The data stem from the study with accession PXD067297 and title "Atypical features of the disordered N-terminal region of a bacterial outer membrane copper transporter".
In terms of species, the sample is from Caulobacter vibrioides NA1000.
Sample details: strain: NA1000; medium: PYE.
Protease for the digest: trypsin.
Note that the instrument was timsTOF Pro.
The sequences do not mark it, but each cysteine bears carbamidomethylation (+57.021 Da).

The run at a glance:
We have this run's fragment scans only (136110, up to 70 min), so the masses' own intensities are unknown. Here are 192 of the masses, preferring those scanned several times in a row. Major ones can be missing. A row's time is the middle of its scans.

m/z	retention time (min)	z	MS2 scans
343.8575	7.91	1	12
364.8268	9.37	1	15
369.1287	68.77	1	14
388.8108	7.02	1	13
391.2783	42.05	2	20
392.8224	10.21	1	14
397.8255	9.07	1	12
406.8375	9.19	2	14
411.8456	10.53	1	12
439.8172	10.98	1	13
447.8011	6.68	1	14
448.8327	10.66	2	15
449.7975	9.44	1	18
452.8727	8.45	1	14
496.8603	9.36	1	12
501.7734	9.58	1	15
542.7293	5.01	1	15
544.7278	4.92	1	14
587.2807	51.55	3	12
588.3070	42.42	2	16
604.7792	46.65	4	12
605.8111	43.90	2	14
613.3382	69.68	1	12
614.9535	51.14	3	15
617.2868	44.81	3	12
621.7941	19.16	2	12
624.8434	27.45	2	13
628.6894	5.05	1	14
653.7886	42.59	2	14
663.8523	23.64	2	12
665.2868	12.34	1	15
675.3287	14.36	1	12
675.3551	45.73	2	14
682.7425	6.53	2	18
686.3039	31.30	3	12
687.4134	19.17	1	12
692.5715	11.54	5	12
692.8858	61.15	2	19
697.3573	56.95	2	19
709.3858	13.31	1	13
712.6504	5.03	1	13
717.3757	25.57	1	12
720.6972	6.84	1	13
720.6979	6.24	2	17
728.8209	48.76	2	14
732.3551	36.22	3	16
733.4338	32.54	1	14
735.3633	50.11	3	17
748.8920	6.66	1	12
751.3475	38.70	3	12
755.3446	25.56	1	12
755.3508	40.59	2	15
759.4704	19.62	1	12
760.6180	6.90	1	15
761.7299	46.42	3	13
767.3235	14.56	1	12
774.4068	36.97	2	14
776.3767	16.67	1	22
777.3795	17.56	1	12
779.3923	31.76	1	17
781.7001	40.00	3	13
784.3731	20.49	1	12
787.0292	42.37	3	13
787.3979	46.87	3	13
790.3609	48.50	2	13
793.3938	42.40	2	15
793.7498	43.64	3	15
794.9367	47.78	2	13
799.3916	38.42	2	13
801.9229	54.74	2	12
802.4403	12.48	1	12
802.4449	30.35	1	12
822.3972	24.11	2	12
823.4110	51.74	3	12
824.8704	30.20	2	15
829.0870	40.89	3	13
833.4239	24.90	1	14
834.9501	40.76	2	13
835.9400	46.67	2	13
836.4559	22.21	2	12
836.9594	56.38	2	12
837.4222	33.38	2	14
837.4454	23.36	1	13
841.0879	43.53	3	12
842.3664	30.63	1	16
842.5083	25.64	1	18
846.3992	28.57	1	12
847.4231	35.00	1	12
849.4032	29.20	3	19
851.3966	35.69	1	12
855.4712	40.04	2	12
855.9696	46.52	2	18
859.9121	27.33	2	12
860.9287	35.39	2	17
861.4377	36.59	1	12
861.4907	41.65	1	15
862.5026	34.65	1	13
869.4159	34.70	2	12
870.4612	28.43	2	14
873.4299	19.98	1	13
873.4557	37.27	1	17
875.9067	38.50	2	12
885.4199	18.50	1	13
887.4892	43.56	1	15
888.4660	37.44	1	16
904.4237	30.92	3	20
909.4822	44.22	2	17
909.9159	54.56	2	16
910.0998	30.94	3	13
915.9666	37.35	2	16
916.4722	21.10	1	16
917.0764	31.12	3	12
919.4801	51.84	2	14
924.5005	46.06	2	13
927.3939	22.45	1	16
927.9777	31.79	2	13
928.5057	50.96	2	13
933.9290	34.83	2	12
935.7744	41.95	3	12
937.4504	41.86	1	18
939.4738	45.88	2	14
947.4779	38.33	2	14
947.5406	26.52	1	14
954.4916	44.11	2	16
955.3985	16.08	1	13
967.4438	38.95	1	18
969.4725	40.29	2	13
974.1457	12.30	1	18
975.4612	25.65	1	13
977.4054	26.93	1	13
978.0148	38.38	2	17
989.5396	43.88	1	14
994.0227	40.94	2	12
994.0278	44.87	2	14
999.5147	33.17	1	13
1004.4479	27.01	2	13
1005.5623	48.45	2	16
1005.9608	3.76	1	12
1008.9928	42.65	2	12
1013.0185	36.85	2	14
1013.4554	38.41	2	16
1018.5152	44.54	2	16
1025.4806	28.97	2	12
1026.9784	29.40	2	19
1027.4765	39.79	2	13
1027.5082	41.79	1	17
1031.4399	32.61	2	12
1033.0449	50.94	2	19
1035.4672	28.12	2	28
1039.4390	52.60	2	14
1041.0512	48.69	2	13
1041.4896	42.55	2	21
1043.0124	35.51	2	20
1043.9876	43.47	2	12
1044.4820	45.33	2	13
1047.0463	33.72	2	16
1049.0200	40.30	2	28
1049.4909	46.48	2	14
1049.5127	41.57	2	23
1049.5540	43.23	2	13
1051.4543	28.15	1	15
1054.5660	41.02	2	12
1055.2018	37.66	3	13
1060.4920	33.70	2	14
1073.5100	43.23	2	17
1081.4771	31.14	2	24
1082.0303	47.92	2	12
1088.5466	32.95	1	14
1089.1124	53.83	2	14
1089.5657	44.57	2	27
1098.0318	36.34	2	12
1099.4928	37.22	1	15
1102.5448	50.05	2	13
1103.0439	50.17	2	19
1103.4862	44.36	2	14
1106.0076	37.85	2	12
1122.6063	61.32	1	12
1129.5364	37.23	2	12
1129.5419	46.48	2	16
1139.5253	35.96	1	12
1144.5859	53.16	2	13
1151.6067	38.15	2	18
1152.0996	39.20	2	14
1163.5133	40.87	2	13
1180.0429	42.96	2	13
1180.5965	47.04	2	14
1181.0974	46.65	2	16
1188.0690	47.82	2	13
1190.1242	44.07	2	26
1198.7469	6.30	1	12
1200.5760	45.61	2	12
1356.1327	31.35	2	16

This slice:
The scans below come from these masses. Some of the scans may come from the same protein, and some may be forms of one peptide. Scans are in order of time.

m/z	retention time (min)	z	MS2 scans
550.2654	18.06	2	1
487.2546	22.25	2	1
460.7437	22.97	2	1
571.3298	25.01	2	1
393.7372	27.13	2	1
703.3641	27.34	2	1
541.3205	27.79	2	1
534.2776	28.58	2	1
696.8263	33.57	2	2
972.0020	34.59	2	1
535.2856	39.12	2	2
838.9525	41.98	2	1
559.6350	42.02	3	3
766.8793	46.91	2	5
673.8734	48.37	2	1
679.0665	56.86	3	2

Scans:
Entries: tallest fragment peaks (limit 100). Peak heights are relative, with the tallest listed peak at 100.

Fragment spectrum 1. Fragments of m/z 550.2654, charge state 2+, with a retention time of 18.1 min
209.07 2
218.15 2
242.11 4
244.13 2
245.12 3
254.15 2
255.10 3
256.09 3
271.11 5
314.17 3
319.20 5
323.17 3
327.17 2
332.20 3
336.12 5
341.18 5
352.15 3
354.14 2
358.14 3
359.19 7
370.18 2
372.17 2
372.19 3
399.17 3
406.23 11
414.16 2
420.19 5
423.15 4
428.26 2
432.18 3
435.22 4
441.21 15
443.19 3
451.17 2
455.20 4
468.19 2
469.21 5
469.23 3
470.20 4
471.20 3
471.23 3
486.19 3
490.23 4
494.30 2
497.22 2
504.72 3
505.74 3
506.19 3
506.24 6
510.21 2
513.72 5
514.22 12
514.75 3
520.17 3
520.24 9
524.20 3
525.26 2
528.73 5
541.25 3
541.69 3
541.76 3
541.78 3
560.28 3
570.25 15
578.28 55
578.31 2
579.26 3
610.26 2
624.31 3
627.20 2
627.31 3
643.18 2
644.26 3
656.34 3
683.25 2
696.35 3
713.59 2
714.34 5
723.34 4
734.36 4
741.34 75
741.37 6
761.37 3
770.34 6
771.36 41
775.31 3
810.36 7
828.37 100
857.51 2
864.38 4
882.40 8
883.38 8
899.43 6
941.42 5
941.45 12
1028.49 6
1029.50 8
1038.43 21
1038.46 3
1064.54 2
Sequence: ASLSYGDSTAK (prob. 99%)
Protein: TonB-dependent receptor (CCNA_00615, A0A0H3C5V2)
Annotation: 828.37 -> y8 | 741.34 -> y7 | 578.28 -> y6 | 941.45 -> y9 | 406.23 -> y4 | 810.36 -> y8-H2O | 359.19 -> b4 | 1028.49 -> y10 | 506.24 -> y10-NH3²⁺ | 336.12 -> int. YGD | 341.18 -> b4-H2O | 319.20 -> y3 | 864.38 -> b9-H2O | 723.34 -> y7-H2O | 423.15 -> int. SYGD | 471.23 -> y9²⁺ | 541.76 -> precursor-NH3²⁺ | 505.74 -> y10-H2O²⁺ | 541.25 -> precursor-H2O²⁺ | 514.75 -> y10²⁺ | 254.15 -> b3-H2O | 218.15 -> y2

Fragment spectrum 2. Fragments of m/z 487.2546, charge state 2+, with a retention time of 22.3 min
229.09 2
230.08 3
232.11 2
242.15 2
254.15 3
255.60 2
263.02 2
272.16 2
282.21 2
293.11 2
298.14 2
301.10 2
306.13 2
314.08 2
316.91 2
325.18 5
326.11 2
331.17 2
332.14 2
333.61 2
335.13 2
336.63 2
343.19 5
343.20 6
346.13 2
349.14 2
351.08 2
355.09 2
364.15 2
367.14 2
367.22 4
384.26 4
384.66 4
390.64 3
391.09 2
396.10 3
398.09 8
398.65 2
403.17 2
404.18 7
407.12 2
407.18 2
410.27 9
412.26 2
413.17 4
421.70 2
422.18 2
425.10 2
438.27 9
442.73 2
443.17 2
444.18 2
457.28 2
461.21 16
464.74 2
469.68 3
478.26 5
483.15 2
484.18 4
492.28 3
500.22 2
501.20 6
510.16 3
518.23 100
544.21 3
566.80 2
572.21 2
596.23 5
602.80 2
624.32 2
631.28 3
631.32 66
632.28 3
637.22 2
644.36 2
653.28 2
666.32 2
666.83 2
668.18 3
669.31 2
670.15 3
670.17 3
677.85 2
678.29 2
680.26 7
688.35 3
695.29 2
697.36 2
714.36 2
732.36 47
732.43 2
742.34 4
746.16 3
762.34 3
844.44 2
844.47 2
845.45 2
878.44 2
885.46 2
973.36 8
Sequence: AGLTIGGNDR (prob. 99%)
Protein: TonB-dependent receptor (CCNA_00615, A0A0H3C5V2)
Annotation: 518.23 -> y5 | 631.32 -> y6 | 732.36 -> y7 | 461.21 -> y4 | 438.27 -> b5-H2O | 404.18 -> y3 | 501.20 -> y5-NH3 | 343.19 -> b4 | 325.18 -> b4-H2O | 230.08 -> int. ND | 242.15 -> b3 | 500.22 -> y5-H2O | 444.18 -> y4-NH3 | 442.73 -> y9-H2O²⁺ | 229.09 -> int. GGN | 845.45 -> y8 | 714.36 -> y7-H2O

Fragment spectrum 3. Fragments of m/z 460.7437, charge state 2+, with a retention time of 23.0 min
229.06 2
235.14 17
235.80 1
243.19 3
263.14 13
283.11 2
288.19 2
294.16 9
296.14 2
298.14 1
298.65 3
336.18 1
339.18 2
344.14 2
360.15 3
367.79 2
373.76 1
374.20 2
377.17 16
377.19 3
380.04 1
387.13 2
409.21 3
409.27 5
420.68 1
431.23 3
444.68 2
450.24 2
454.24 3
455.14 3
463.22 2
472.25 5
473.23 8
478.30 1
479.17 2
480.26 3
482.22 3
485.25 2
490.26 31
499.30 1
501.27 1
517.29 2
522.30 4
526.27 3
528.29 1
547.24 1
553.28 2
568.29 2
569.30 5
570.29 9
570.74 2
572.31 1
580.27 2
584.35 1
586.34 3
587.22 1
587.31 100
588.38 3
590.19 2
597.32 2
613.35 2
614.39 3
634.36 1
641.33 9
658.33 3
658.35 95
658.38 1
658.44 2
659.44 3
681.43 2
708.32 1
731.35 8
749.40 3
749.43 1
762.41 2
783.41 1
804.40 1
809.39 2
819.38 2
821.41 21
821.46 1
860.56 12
Sequence: VYAPLSDR (prob. 99%)
Protein: TonB-dependent receptor (CCNA_00615, A0A0H3C5V2)
Annotation: 587.31 -> y5 | 658.35 -> y6 | 490.26 -> y4 | 821.41 -> y7 | 235.14 -> a2 | 377.17 -> y3 | 263.14 -> b2 | 570.29 -> y5-NH3 | 641.33 -> y6-NH3 | 294.16 -> y5²⁺ | 473.23 -> y4-NH3 | 569.30 -> y5-H2O | 472.25 -> y4-H2O | 360.15 -> y3-NH3 | 431.23 -> b4 | 804.40 -> y7-NH3

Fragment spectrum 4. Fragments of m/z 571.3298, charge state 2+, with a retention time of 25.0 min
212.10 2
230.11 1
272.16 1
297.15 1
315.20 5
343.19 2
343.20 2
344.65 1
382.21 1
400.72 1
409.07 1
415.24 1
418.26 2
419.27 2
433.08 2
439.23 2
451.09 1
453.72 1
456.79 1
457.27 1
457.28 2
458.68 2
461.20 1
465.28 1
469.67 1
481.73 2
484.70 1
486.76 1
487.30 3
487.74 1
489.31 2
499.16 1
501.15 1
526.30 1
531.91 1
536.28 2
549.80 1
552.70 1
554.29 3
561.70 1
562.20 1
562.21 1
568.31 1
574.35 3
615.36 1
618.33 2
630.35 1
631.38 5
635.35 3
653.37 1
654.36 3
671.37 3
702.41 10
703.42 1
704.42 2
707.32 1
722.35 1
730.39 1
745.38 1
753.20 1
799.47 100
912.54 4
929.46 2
Sequence: ASALPAGGVATVK (prob. 99%)
Protein: Histidine phosphotransferase ChpT (chpT, A0A0H3CDR5)
Annotation: 799.47 -> y9 | 702.41 -> y8 | 315.20 -> a4 | 631.38 -> y7 | 912.54 -> y10 | 574.35 -> y6 | 418.26 -> y4 | 212.10 -> b3-H2O | 343.20 -> b4 | 382.21 -> int. PAGGV | 568.31 -> b7 | 272.16 -> int. SAL | 230.11 -> b3 | 456.79 -> y10²⁺

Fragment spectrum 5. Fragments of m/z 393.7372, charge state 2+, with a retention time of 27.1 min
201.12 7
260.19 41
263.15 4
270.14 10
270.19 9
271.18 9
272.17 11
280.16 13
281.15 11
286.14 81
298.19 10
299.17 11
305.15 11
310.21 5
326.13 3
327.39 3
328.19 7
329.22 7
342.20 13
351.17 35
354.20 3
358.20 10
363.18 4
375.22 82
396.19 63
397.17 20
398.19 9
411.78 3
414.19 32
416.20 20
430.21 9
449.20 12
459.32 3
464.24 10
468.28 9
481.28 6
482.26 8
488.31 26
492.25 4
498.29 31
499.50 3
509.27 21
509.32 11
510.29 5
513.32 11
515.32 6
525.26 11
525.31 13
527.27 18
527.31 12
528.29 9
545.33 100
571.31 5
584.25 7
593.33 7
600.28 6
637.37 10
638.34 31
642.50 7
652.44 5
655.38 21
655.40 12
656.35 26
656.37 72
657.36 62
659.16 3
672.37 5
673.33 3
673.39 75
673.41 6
Sequence: IQGLDLK (prob. 95%)
Protein: TonB-dependent receptor (CCNA_00615, A0A0H3C5V2)
Annotation: 545.33 -> y5 | 375.22 -> y3 | 286.14 -> int. GLD | 673.39 -> y6 | 656.37 -> y6-NH3 | 260.19 -> y2 | 488.31 -> y4 | 509.27 -> b5-H2O | 655.38 -> y6-H2O | 527.27 -> b5 | 342.20 -> int. LDL | 527.31 -> y5-H2O | 281.15 -> b3-H2O | 299.17 -> b3 | 358.20 -> y3-NH3 | 528.29 -> y5-NH3 | 328.19 -> y6-H2O²⁺

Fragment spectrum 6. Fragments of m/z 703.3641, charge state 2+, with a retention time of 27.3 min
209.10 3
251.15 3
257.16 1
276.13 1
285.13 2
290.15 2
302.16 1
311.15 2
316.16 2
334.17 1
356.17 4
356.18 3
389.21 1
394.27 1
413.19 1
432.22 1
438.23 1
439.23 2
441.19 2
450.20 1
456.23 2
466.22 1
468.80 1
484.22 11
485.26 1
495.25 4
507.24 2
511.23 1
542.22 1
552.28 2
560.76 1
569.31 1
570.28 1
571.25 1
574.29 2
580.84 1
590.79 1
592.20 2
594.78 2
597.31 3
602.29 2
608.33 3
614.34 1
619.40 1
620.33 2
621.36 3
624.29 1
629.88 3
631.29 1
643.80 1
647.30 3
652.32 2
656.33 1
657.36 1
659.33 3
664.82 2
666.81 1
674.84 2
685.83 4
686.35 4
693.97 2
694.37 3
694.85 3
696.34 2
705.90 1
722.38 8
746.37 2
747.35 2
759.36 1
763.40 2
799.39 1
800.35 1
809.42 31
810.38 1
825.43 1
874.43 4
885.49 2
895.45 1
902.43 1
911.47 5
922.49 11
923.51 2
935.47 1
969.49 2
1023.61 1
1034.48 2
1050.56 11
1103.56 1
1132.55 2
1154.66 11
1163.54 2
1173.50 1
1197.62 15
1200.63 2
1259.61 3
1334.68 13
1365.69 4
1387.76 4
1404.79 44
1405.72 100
Sequence: AHFQISNLGYQK (prob. 99%)
Protein: TonB-dependent receptor (CCNA_00615, A0A0H3C5V2)
Annotation: 1405.72 -> precursor | 809.42 -> y7 | 1197.62 -> y10 | 1334.68 -> y11 | 1050.56 -> y9 | 484.22 -> b4 | 922.49 -> y8 | 722.38 -> y6 | 911.47 -> b8 | 356.17 -> b3 | 495.25 -> y4 | 694.37 -> precursor-H2O²⁺ | 1259.61 -> b11 | 694.85 -> precursor-NH3²⁺ | 659.33 -> y11-NH3²⁺ | 608.33 -> y5 | 597.31 -> b5 | 456.23 -> b8²⁺ | 466.22 -> b4-H2O | 590.79 -> y10-NH3²⁺ | 438.23 -> y3 | 257.16 -> y2-H2O | 334.17 -> b6-NH3²⁺

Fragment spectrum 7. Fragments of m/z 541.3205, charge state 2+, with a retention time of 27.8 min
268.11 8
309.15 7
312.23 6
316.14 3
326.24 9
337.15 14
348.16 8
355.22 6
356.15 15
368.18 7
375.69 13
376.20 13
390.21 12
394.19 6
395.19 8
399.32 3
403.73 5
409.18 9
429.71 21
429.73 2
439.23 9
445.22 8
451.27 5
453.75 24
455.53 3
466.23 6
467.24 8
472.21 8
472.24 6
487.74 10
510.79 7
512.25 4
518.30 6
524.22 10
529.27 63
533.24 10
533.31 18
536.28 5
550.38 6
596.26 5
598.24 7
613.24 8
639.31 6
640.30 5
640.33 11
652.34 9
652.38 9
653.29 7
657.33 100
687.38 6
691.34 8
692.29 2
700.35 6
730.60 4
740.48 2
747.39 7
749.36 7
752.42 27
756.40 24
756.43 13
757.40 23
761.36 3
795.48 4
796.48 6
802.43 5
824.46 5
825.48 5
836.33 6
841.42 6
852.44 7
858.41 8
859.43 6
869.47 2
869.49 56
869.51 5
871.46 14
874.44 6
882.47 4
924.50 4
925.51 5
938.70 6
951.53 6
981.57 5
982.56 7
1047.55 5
Sequence: VLLVQGPAER (prob. 99%)
Protein: Nickel-responsive regulator NikR (CCNA_01902, A0A0H3C7P4)
Annotation: 657.33 -> y6 | 529.27 -> y5 | 869.49 -> y8 | 756.40 -> y7 | 326.24 -> b3 | 852.44 -> y8-NH3 | 982.56 -> y9 | 472.24 -> y4 | 639.31 -> y6-H2O | 640.30 -> y6-NH3 | 512.25 -> y5-NH3

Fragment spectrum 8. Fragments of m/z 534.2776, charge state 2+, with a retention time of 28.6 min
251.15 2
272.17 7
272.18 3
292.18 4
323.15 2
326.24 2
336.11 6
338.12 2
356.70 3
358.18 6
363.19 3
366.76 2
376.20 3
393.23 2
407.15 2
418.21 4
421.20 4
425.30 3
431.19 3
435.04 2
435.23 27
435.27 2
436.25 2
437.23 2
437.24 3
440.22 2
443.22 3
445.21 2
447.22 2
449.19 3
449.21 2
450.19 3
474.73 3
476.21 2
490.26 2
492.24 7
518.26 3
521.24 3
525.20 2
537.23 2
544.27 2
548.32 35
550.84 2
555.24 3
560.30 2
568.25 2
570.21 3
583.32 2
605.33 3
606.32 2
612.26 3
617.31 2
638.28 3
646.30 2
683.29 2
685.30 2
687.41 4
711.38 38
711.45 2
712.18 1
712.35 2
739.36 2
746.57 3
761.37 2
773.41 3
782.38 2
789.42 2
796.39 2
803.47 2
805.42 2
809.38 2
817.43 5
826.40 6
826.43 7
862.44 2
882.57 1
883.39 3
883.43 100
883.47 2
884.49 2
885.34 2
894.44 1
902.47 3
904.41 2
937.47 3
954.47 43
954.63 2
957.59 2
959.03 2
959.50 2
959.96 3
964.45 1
Sequence: LAGDYLYPR (prob. 99%)
Protein: TonB-dependent receptor (CCNA_00615, A0A0H3C5V2)
Annotation: 883.43 -> y7 | 954.47 -> y8 | 711.38 -> y5 | 548.32 -> y4 | 435.23 -> y3 | 272.17 -> y2 | 826.40 -> y6 | 418.21 -> y3-NH3 | 555.24 -> int. DYLY | 440.22 -> int. YLY | 796.39 -> b7 | 809.38 -> y6-NH3

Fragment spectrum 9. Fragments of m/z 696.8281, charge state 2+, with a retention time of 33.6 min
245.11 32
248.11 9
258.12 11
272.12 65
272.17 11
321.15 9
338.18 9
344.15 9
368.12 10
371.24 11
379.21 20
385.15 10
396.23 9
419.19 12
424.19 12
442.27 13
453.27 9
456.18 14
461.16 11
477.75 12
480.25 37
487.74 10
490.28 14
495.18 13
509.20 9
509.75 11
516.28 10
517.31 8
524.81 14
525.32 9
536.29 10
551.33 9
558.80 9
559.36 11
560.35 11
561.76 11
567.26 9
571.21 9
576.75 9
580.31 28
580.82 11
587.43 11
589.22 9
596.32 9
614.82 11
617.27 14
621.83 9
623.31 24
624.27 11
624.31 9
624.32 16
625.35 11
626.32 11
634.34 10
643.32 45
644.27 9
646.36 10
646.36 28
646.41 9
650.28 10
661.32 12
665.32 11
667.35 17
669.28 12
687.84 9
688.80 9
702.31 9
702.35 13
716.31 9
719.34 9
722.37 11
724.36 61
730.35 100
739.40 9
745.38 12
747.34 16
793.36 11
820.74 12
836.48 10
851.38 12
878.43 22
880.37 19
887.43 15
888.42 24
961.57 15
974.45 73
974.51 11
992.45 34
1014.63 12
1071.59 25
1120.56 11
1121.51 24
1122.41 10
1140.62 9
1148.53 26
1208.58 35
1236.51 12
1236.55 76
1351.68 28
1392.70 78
Sequence: GVDFSYTQHLPE (prob. 99%)
Protein: TonB-dependent receptor (CCNA_00615, A0A0H3C5V2)
Annotation: 1236.55 -> y10 | 974.45 -> y8 | 272.12 -> b3 | 724.36 -> y6 | 480.25 -> int. TQHL | 245.11 -> y2 | 1148.53 -> b10 | 623.31 -> y5 | 1121.51 -> y9 | 379.21 -> int. QHL | 880.37 -> b8-H2O | 887.43 -> y7 | 419.19 -> b4 | 669.28 -> b6 | 487.74 -> y8²⁺

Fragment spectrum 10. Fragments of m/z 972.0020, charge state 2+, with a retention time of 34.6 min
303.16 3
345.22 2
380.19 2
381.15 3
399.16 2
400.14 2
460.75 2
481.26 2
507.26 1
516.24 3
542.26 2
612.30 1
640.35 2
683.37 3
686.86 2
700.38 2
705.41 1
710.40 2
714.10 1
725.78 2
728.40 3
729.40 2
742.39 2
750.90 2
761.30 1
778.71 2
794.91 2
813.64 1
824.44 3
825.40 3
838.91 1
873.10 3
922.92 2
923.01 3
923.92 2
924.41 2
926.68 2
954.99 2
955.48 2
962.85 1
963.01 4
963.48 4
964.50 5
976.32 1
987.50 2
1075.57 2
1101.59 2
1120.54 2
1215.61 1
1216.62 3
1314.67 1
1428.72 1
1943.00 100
Sequence: VLGSSANVDLYNHDLIGR (prob. 90%)
Protein: TonB-dependent receptor (CCNA_00615, A0A0H3C5V2)
Annotation: 1943.00 -> precursor | 963.01 -> precursor-H2O²⁺ | 963.48 -> precursor-NH3²⁺ | 728.40 -> b8 | 824.44 -> y7 | 825.40 -> b9-H2O | 987.50 -> y8 | 710.40 -> y6 | 1314.67 -> y11 | 1215.61 -> y10 | 612.30 -> b7-NH3 | 1428.72 -> y12

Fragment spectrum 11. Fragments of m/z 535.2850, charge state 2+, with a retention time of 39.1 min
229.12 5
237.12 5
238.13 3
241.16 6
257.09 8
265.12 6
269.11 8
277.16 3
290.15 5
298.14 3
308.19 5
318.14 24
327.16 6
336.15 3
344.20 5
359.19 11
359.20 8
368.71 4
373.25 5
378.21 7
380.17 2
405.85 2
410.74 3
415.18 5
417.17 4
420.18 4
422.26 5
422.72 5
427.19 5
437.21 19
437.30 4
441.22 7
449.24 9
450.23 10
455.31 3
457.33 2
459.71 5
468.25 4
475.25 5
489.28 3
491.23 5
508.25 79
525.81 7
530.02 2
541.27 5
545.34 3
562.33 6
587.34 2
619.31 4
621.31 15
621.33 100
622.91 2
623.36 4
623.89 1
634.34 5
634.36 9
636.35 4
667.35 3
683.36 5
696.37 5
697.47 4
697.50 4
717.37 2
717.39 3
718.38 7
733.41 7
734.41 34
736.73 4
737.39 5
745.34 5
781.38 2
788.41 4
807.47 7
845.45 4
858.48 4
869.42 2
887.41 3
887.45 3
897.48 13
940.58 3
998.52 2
Sequence: ATYLIAFDR (prob. 99%)
Protein: TonB-dependent receptor (CCNA_00615, A0A0H3C5V2)
Annotation: 621.33 -> y5 | 508.25 -> y4 | 734.41 -> y6 | 318.14 -> b3-H2O | 437.21 -> y3 | 897.48 -> y7 | 449.24 -> b4 | 359.20 -> y6-NH3²⁺ | 265.12 -> int. TY | 562.33 -> b5 | 491.23 -> y4-NH3 | 290.15 -> y2 | 237.12 -> int. TY-CO | 420.18 -> y3-NH3 | 717.39 -> y6-NH3 | 336.15 -> b3 | 998.52 -> y8

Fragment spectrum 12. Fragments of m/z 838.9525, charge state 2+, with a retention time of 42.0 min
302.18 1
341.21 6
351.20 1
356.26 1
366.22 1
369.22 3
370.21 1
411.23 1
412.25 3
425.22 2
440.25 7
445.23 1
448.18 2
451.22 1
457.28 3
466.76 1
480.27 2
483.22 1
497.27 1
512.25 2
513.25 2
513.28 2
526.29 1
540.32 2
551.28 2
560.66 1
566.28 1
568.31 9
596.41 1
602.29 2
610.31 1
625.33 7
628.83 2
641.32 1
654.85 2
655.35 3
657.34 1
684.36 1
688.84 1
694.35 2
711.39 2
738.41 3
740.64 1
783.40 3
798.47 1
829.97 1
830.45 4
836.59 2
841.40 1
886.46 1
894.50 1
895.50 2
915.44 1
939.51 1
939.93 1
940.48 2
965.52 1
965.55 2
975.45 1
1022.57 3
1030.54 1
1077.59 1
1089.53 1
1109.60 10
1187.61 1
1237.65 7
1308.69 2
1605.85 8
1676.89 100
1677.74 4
Sequence: APSLAQSGAGVLLSSYR (prob. 99%)
Protein: TonB-dependent receptor (CCNA_00615, A0A0H3C5V2)
Annotation: 1676.89 -> precursor | 1109.60 -> y11 | 568.31 -> b6 | 1605.85 -> y16 | 440.25 -> b5 | 625.33 -> y5 | 1237.65 -> y12 | 830.45 -> precursor-NH3²⁺ | 369.22 -> b4 | 738.41 -> y6 | 1022.57 -> y10 | 783.40 -> b9 | 655.35 -> b7 | 1308.69 -> y13 | 425.22 -> y3 | 711.39 -> y14²⁺ | 965.55 -> y9 | 551.28 -> b6-NH3 | 512.25 -> y4 | 654.85 -> y13²⁺ | 694.35 -> b8-H2O | 351.20 -> b4-H2O | 610.31 -> y12-H2O²⁺ | 497.27 -> int. PSLAQ | 451.22 -> int. LSSY | 894.50 -> y8 | 939.51 -> b11

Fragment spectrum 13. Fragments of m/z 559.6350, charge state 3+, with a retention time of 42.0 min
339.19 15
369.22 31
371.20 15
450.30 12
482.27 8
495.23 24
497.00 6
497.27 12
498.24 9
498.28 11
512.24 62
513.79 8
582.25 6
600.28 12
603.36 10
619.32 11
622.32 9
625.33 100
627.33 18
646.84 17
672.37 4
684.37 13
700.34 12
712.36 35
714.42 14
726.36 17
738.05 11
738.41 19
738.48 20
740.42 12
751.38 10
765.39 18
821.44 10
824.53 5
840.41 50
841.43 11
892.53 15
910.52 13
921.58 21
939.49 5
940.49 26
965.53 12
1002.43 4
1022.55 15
Same neutral mass as scan 12, in a different charge state and at about the same time. The peaks in common include scan 12's b4, b11, y4, y5, y6, y9 and y10.
Sequence: APSLAQSGAGVLLSSYR (prob. 90%)
Protein: TonB-dependent receptor (CCNA_00615, A0A0H3C5V2)
Annotation: 625.33 -> y5 | 512.24 -> y4 | 840.41 -> b10 | 712.36 -> b8 | 369.22 -> b4 | 738.41 -> y6 | 765.39 -> b9-H2O | 1022.55 -> y10 | 684.37 -> a8 | 497.27 -> int. PSLAQ | 965.53 -> y9 | 619.32 -> y12²⁺ | 939.49 -> b11

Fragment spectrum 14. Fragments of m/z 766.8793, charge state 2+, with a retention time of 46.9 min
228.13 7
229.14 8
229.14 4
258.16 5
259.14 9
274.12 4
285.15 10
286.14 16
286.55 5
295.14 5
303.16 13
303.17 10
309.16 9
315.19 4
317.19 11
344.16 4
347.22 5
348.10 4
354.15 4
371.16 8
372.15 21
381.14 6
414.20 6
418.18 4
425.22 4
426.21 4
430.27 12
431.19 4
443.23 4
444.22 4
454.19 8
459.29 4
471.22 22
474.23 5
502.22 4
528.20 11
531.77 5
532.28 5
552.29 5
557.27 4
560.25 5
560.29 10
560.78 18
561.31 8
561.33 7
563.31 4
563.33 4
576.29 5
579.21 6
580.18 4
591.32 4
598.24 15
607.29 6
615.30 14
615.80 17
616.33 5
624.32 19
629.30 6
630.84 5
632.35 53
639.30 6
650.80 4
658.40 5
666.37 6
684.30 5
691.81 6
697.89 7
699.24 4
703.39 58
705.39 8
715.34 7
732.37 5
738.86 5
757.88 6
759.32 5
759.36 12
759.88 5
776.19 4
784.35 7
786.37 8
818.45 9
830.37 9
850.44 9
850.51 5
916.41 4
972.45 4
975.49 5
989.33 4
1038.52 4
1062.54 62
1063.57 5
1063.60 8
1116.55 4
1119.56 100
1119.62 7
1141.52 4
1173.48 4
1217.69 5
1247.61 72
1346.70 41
Sequence: ADVQGPDFAAMLAAR (prob. 99%)
Protein: Histidine phosphotransferase ChpT (chpT, A0A0H3CDR5)
Annotation: 1119.56 -> y11 | 1247.61 -> y12 | 1062.54 -> y10 | 703.39 -> y7 | 632.35 -> y6 | 1346.70 -> y13 | 471.22 -> b5 | 624.32 -> y12²⁺ | 615.80 -> y12-NH3²⁺ | 286.14 -> b3 | 615.30 -> y12-H2O²⁺ | 430.27 -> y4 | 317.19 -> y3 | 285.15 -> int. VQG | 560.29 -> y11²⁺ | 830.37 -> b8 | 454.19 -> b5-NH3 | 561.31 -> y5 | 228.13 -> int. VQ | 414.20 -> b4 | 757.88 -> precursor-H2O²⁺ | 532.28 -> y10²⁺ isotope | 531.77 -> y10²⁺ | 431.19 -> int. PDFA | 972.45 -> b10 | 443.23 -> a5 | 274.12 -> int. AAM

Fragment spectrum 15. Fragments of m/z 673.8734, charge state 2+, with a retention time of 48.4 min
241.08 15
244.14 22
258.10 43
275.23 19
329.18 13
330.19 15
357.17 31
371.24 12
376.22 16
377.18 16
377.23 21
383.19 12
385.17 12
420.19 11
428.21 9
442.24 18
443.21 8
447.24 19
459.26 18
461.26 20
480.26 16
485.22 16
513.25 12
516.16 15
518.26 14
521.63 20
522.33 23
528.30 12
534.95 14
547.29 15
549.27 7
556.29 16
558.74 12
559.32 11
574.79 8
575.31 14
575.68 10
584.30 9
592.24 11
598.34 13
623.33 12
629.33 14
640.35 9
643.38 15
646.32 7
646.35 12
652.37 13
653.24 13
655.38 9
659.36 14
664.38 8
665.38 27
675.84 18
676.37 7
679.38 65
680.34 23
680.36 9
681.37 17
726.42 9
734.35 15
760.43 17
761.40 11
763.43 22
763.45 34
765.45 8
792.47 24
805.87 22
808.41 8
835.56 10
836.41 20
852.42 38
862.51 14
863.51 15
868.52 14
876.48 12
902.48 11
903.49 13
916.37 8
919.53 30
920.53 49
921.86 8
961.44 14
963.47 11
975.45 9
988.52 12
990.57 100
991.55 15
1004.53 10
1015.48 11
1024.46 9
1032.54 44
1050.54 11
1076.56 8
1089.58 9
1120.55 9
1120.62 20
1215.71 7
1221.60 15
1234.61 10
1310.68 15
Sequence: ADAVAGVVNYVLR (prob. 90%)
Protein: TonB-dependent receptor (CCNA_00615, A0A0H3C5V2)
Annotation: 990.57 -> y9 | 258.10 -> b3 | 763.45 -> y6 | 919.53 -> y8 | 863.51 -> y7 isotope | 862.51 -> y7 | 584.30 -> b7 | 428.21 -> b5 | 664.38 -> y5

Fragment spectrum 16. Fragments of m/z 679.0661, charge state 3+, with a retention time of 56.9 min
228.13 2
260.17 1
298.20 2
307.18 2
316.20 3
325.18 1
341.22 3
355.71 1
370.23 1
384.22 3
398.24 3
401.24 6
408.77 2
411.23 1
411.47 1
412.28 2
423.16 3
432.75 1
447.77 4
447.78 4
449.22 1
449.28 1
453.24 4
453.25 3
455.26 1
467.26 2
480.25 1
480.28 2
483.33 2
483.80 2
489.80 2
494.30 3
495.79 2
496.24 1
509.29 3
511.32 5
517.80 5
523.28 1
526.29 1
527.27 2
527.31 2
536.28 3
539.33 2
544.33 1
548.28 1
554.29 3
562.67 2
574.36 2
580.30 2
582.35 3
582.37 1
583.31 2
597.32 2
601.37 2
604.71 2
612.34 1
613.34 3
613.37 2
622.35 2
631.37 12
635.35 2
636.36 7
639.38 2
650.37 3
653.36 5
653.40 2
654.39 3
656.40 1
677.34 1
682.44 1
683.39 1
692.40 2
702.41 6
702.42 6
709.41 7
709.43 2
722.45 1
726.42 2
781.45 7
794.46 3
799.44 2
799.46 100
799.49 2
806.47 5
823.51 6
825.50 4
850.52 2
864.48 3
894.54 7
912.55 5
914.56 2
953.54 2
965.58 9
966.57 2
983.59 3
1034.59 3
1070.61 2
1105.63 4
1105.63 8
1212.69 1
Compared with scan 4, this peptide measures about 893.53 Da heavier. The peaks in common include scan 4's y6, y7, y8, y9 and y10.
Sequence: AVLNIAQIAASALPAGGVATVK (prob. 99%)
Protein: Histidine phosphotransferase ChpT (chpT, A0A0H3CDR5)
Annotation: 799.46 -> y9 | 631.37 -> y7 | 965.58 -> b10 | 1105.63 -> b12-H2O | 781.45 -> y9-H2O | 894.54 -> b9 | 401.24 -> y4-NH3 | 823.51 -> b8 | 702.42 -> y8 | 806.47 -> b8-NH3 | 511.32 -> b5 | 912.55 -> y10 | 447.77 -> y10-H2O²⁺ | 494.30 -> b5-NH3 | 398.24 -> b4 | 582.35 -> b6 | 341.22 -> int. LNI | 384.22 -> int. AQIA | 654.39 -> y15-H2O²⁺ | 983.59 -> y11 | 316.20 -> y7²⁺ | 1034.59 -> b11-H2O | 483.33 -> a5 | 692.40 -> b7-H2O | 613.37 -> y7-H2O | 228.13 -> int. LN | 574.36 -> y6 | 966.57 -> y11-NH3 | 1070.61 -> y12 | 1212.69 -> y14

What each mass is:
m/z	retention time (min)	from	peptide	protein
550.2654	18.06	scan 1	ASLSYGDSTAK	TonB-dependent receptor (A0A0H3C5V2)
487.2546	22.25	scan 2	AGLTIGGNDR	TonB-dependent receptor (A0A0H3C5V2)
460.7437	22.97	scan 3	VYAPLSDR	TonB-dependent receptor (A0A0H3C5V2)
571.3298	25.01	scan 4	ASALPAGGVATVK	chpT
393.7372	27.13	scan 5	IQGLDLK	TonB-dependent receptor (A0A0H3C5V2)
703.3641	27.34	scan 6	AHFQISNLGYQK	TonB-dependent receptor (A0A0H3C5V2)
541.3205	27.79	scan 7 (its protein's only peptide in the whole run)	VLLVQGPAER	Nickel-responsive regulator NikR (A0A0H3C7P4) (rests on one peptide)
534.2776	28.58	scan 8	LAGDYLYPR	TonB-dependent receptor (A0A0H3C5V2)
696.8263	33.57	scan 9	GVDFSYTQHLPE	TonB-dependent receptor (A0A0H3C5V2)
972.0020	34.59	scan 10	VLGSSANVDLYNHDLIGR	TonB-dependent receptor (A0A0H3C5V2)
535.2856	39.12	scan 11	ATYLIAFDR	TonB-dependent receptor (A0A0H3C5V2)
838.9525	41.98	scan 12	APSLAQSGAGVLLSSYR	TonB-dependent receptor (A0A0H3C5V2)
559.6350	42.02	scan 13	APSLAQSGAGVLLSSYR	TonB-dependent receptor (A0A0H3C5V2)
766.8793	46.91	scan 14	ADVQGPDFAAMLAAR	chpT
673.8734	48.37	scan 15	ADAVAGVVNYVLR	TonB-dependent receptor (A0A0H3C5V2)
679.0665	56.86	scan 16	AVLNIAQIAASALPAGGVATVK	chpT

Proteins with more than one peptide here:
- Scans 1, 2, 3, 5, 6, 8, 9, 10, 11, 12, 13 and 15: 11 peptides of TonB-dependent receptor (CCNA_00615, A0A0H3C5V2). These scans cover residues 89-95, 210-222, 230-240, 456-465, 623-630, 675-691, 798-809, 812-823, 835-843, 854-862 and 945-962 of its 972 residues.
- Scans 4, 14 and 16: 3 peptides of Histidine phosphotransferase ChpT (chpT, A0A0H3CDR5). These scans cover residues 16-30 and 128-149 of its 225 residues.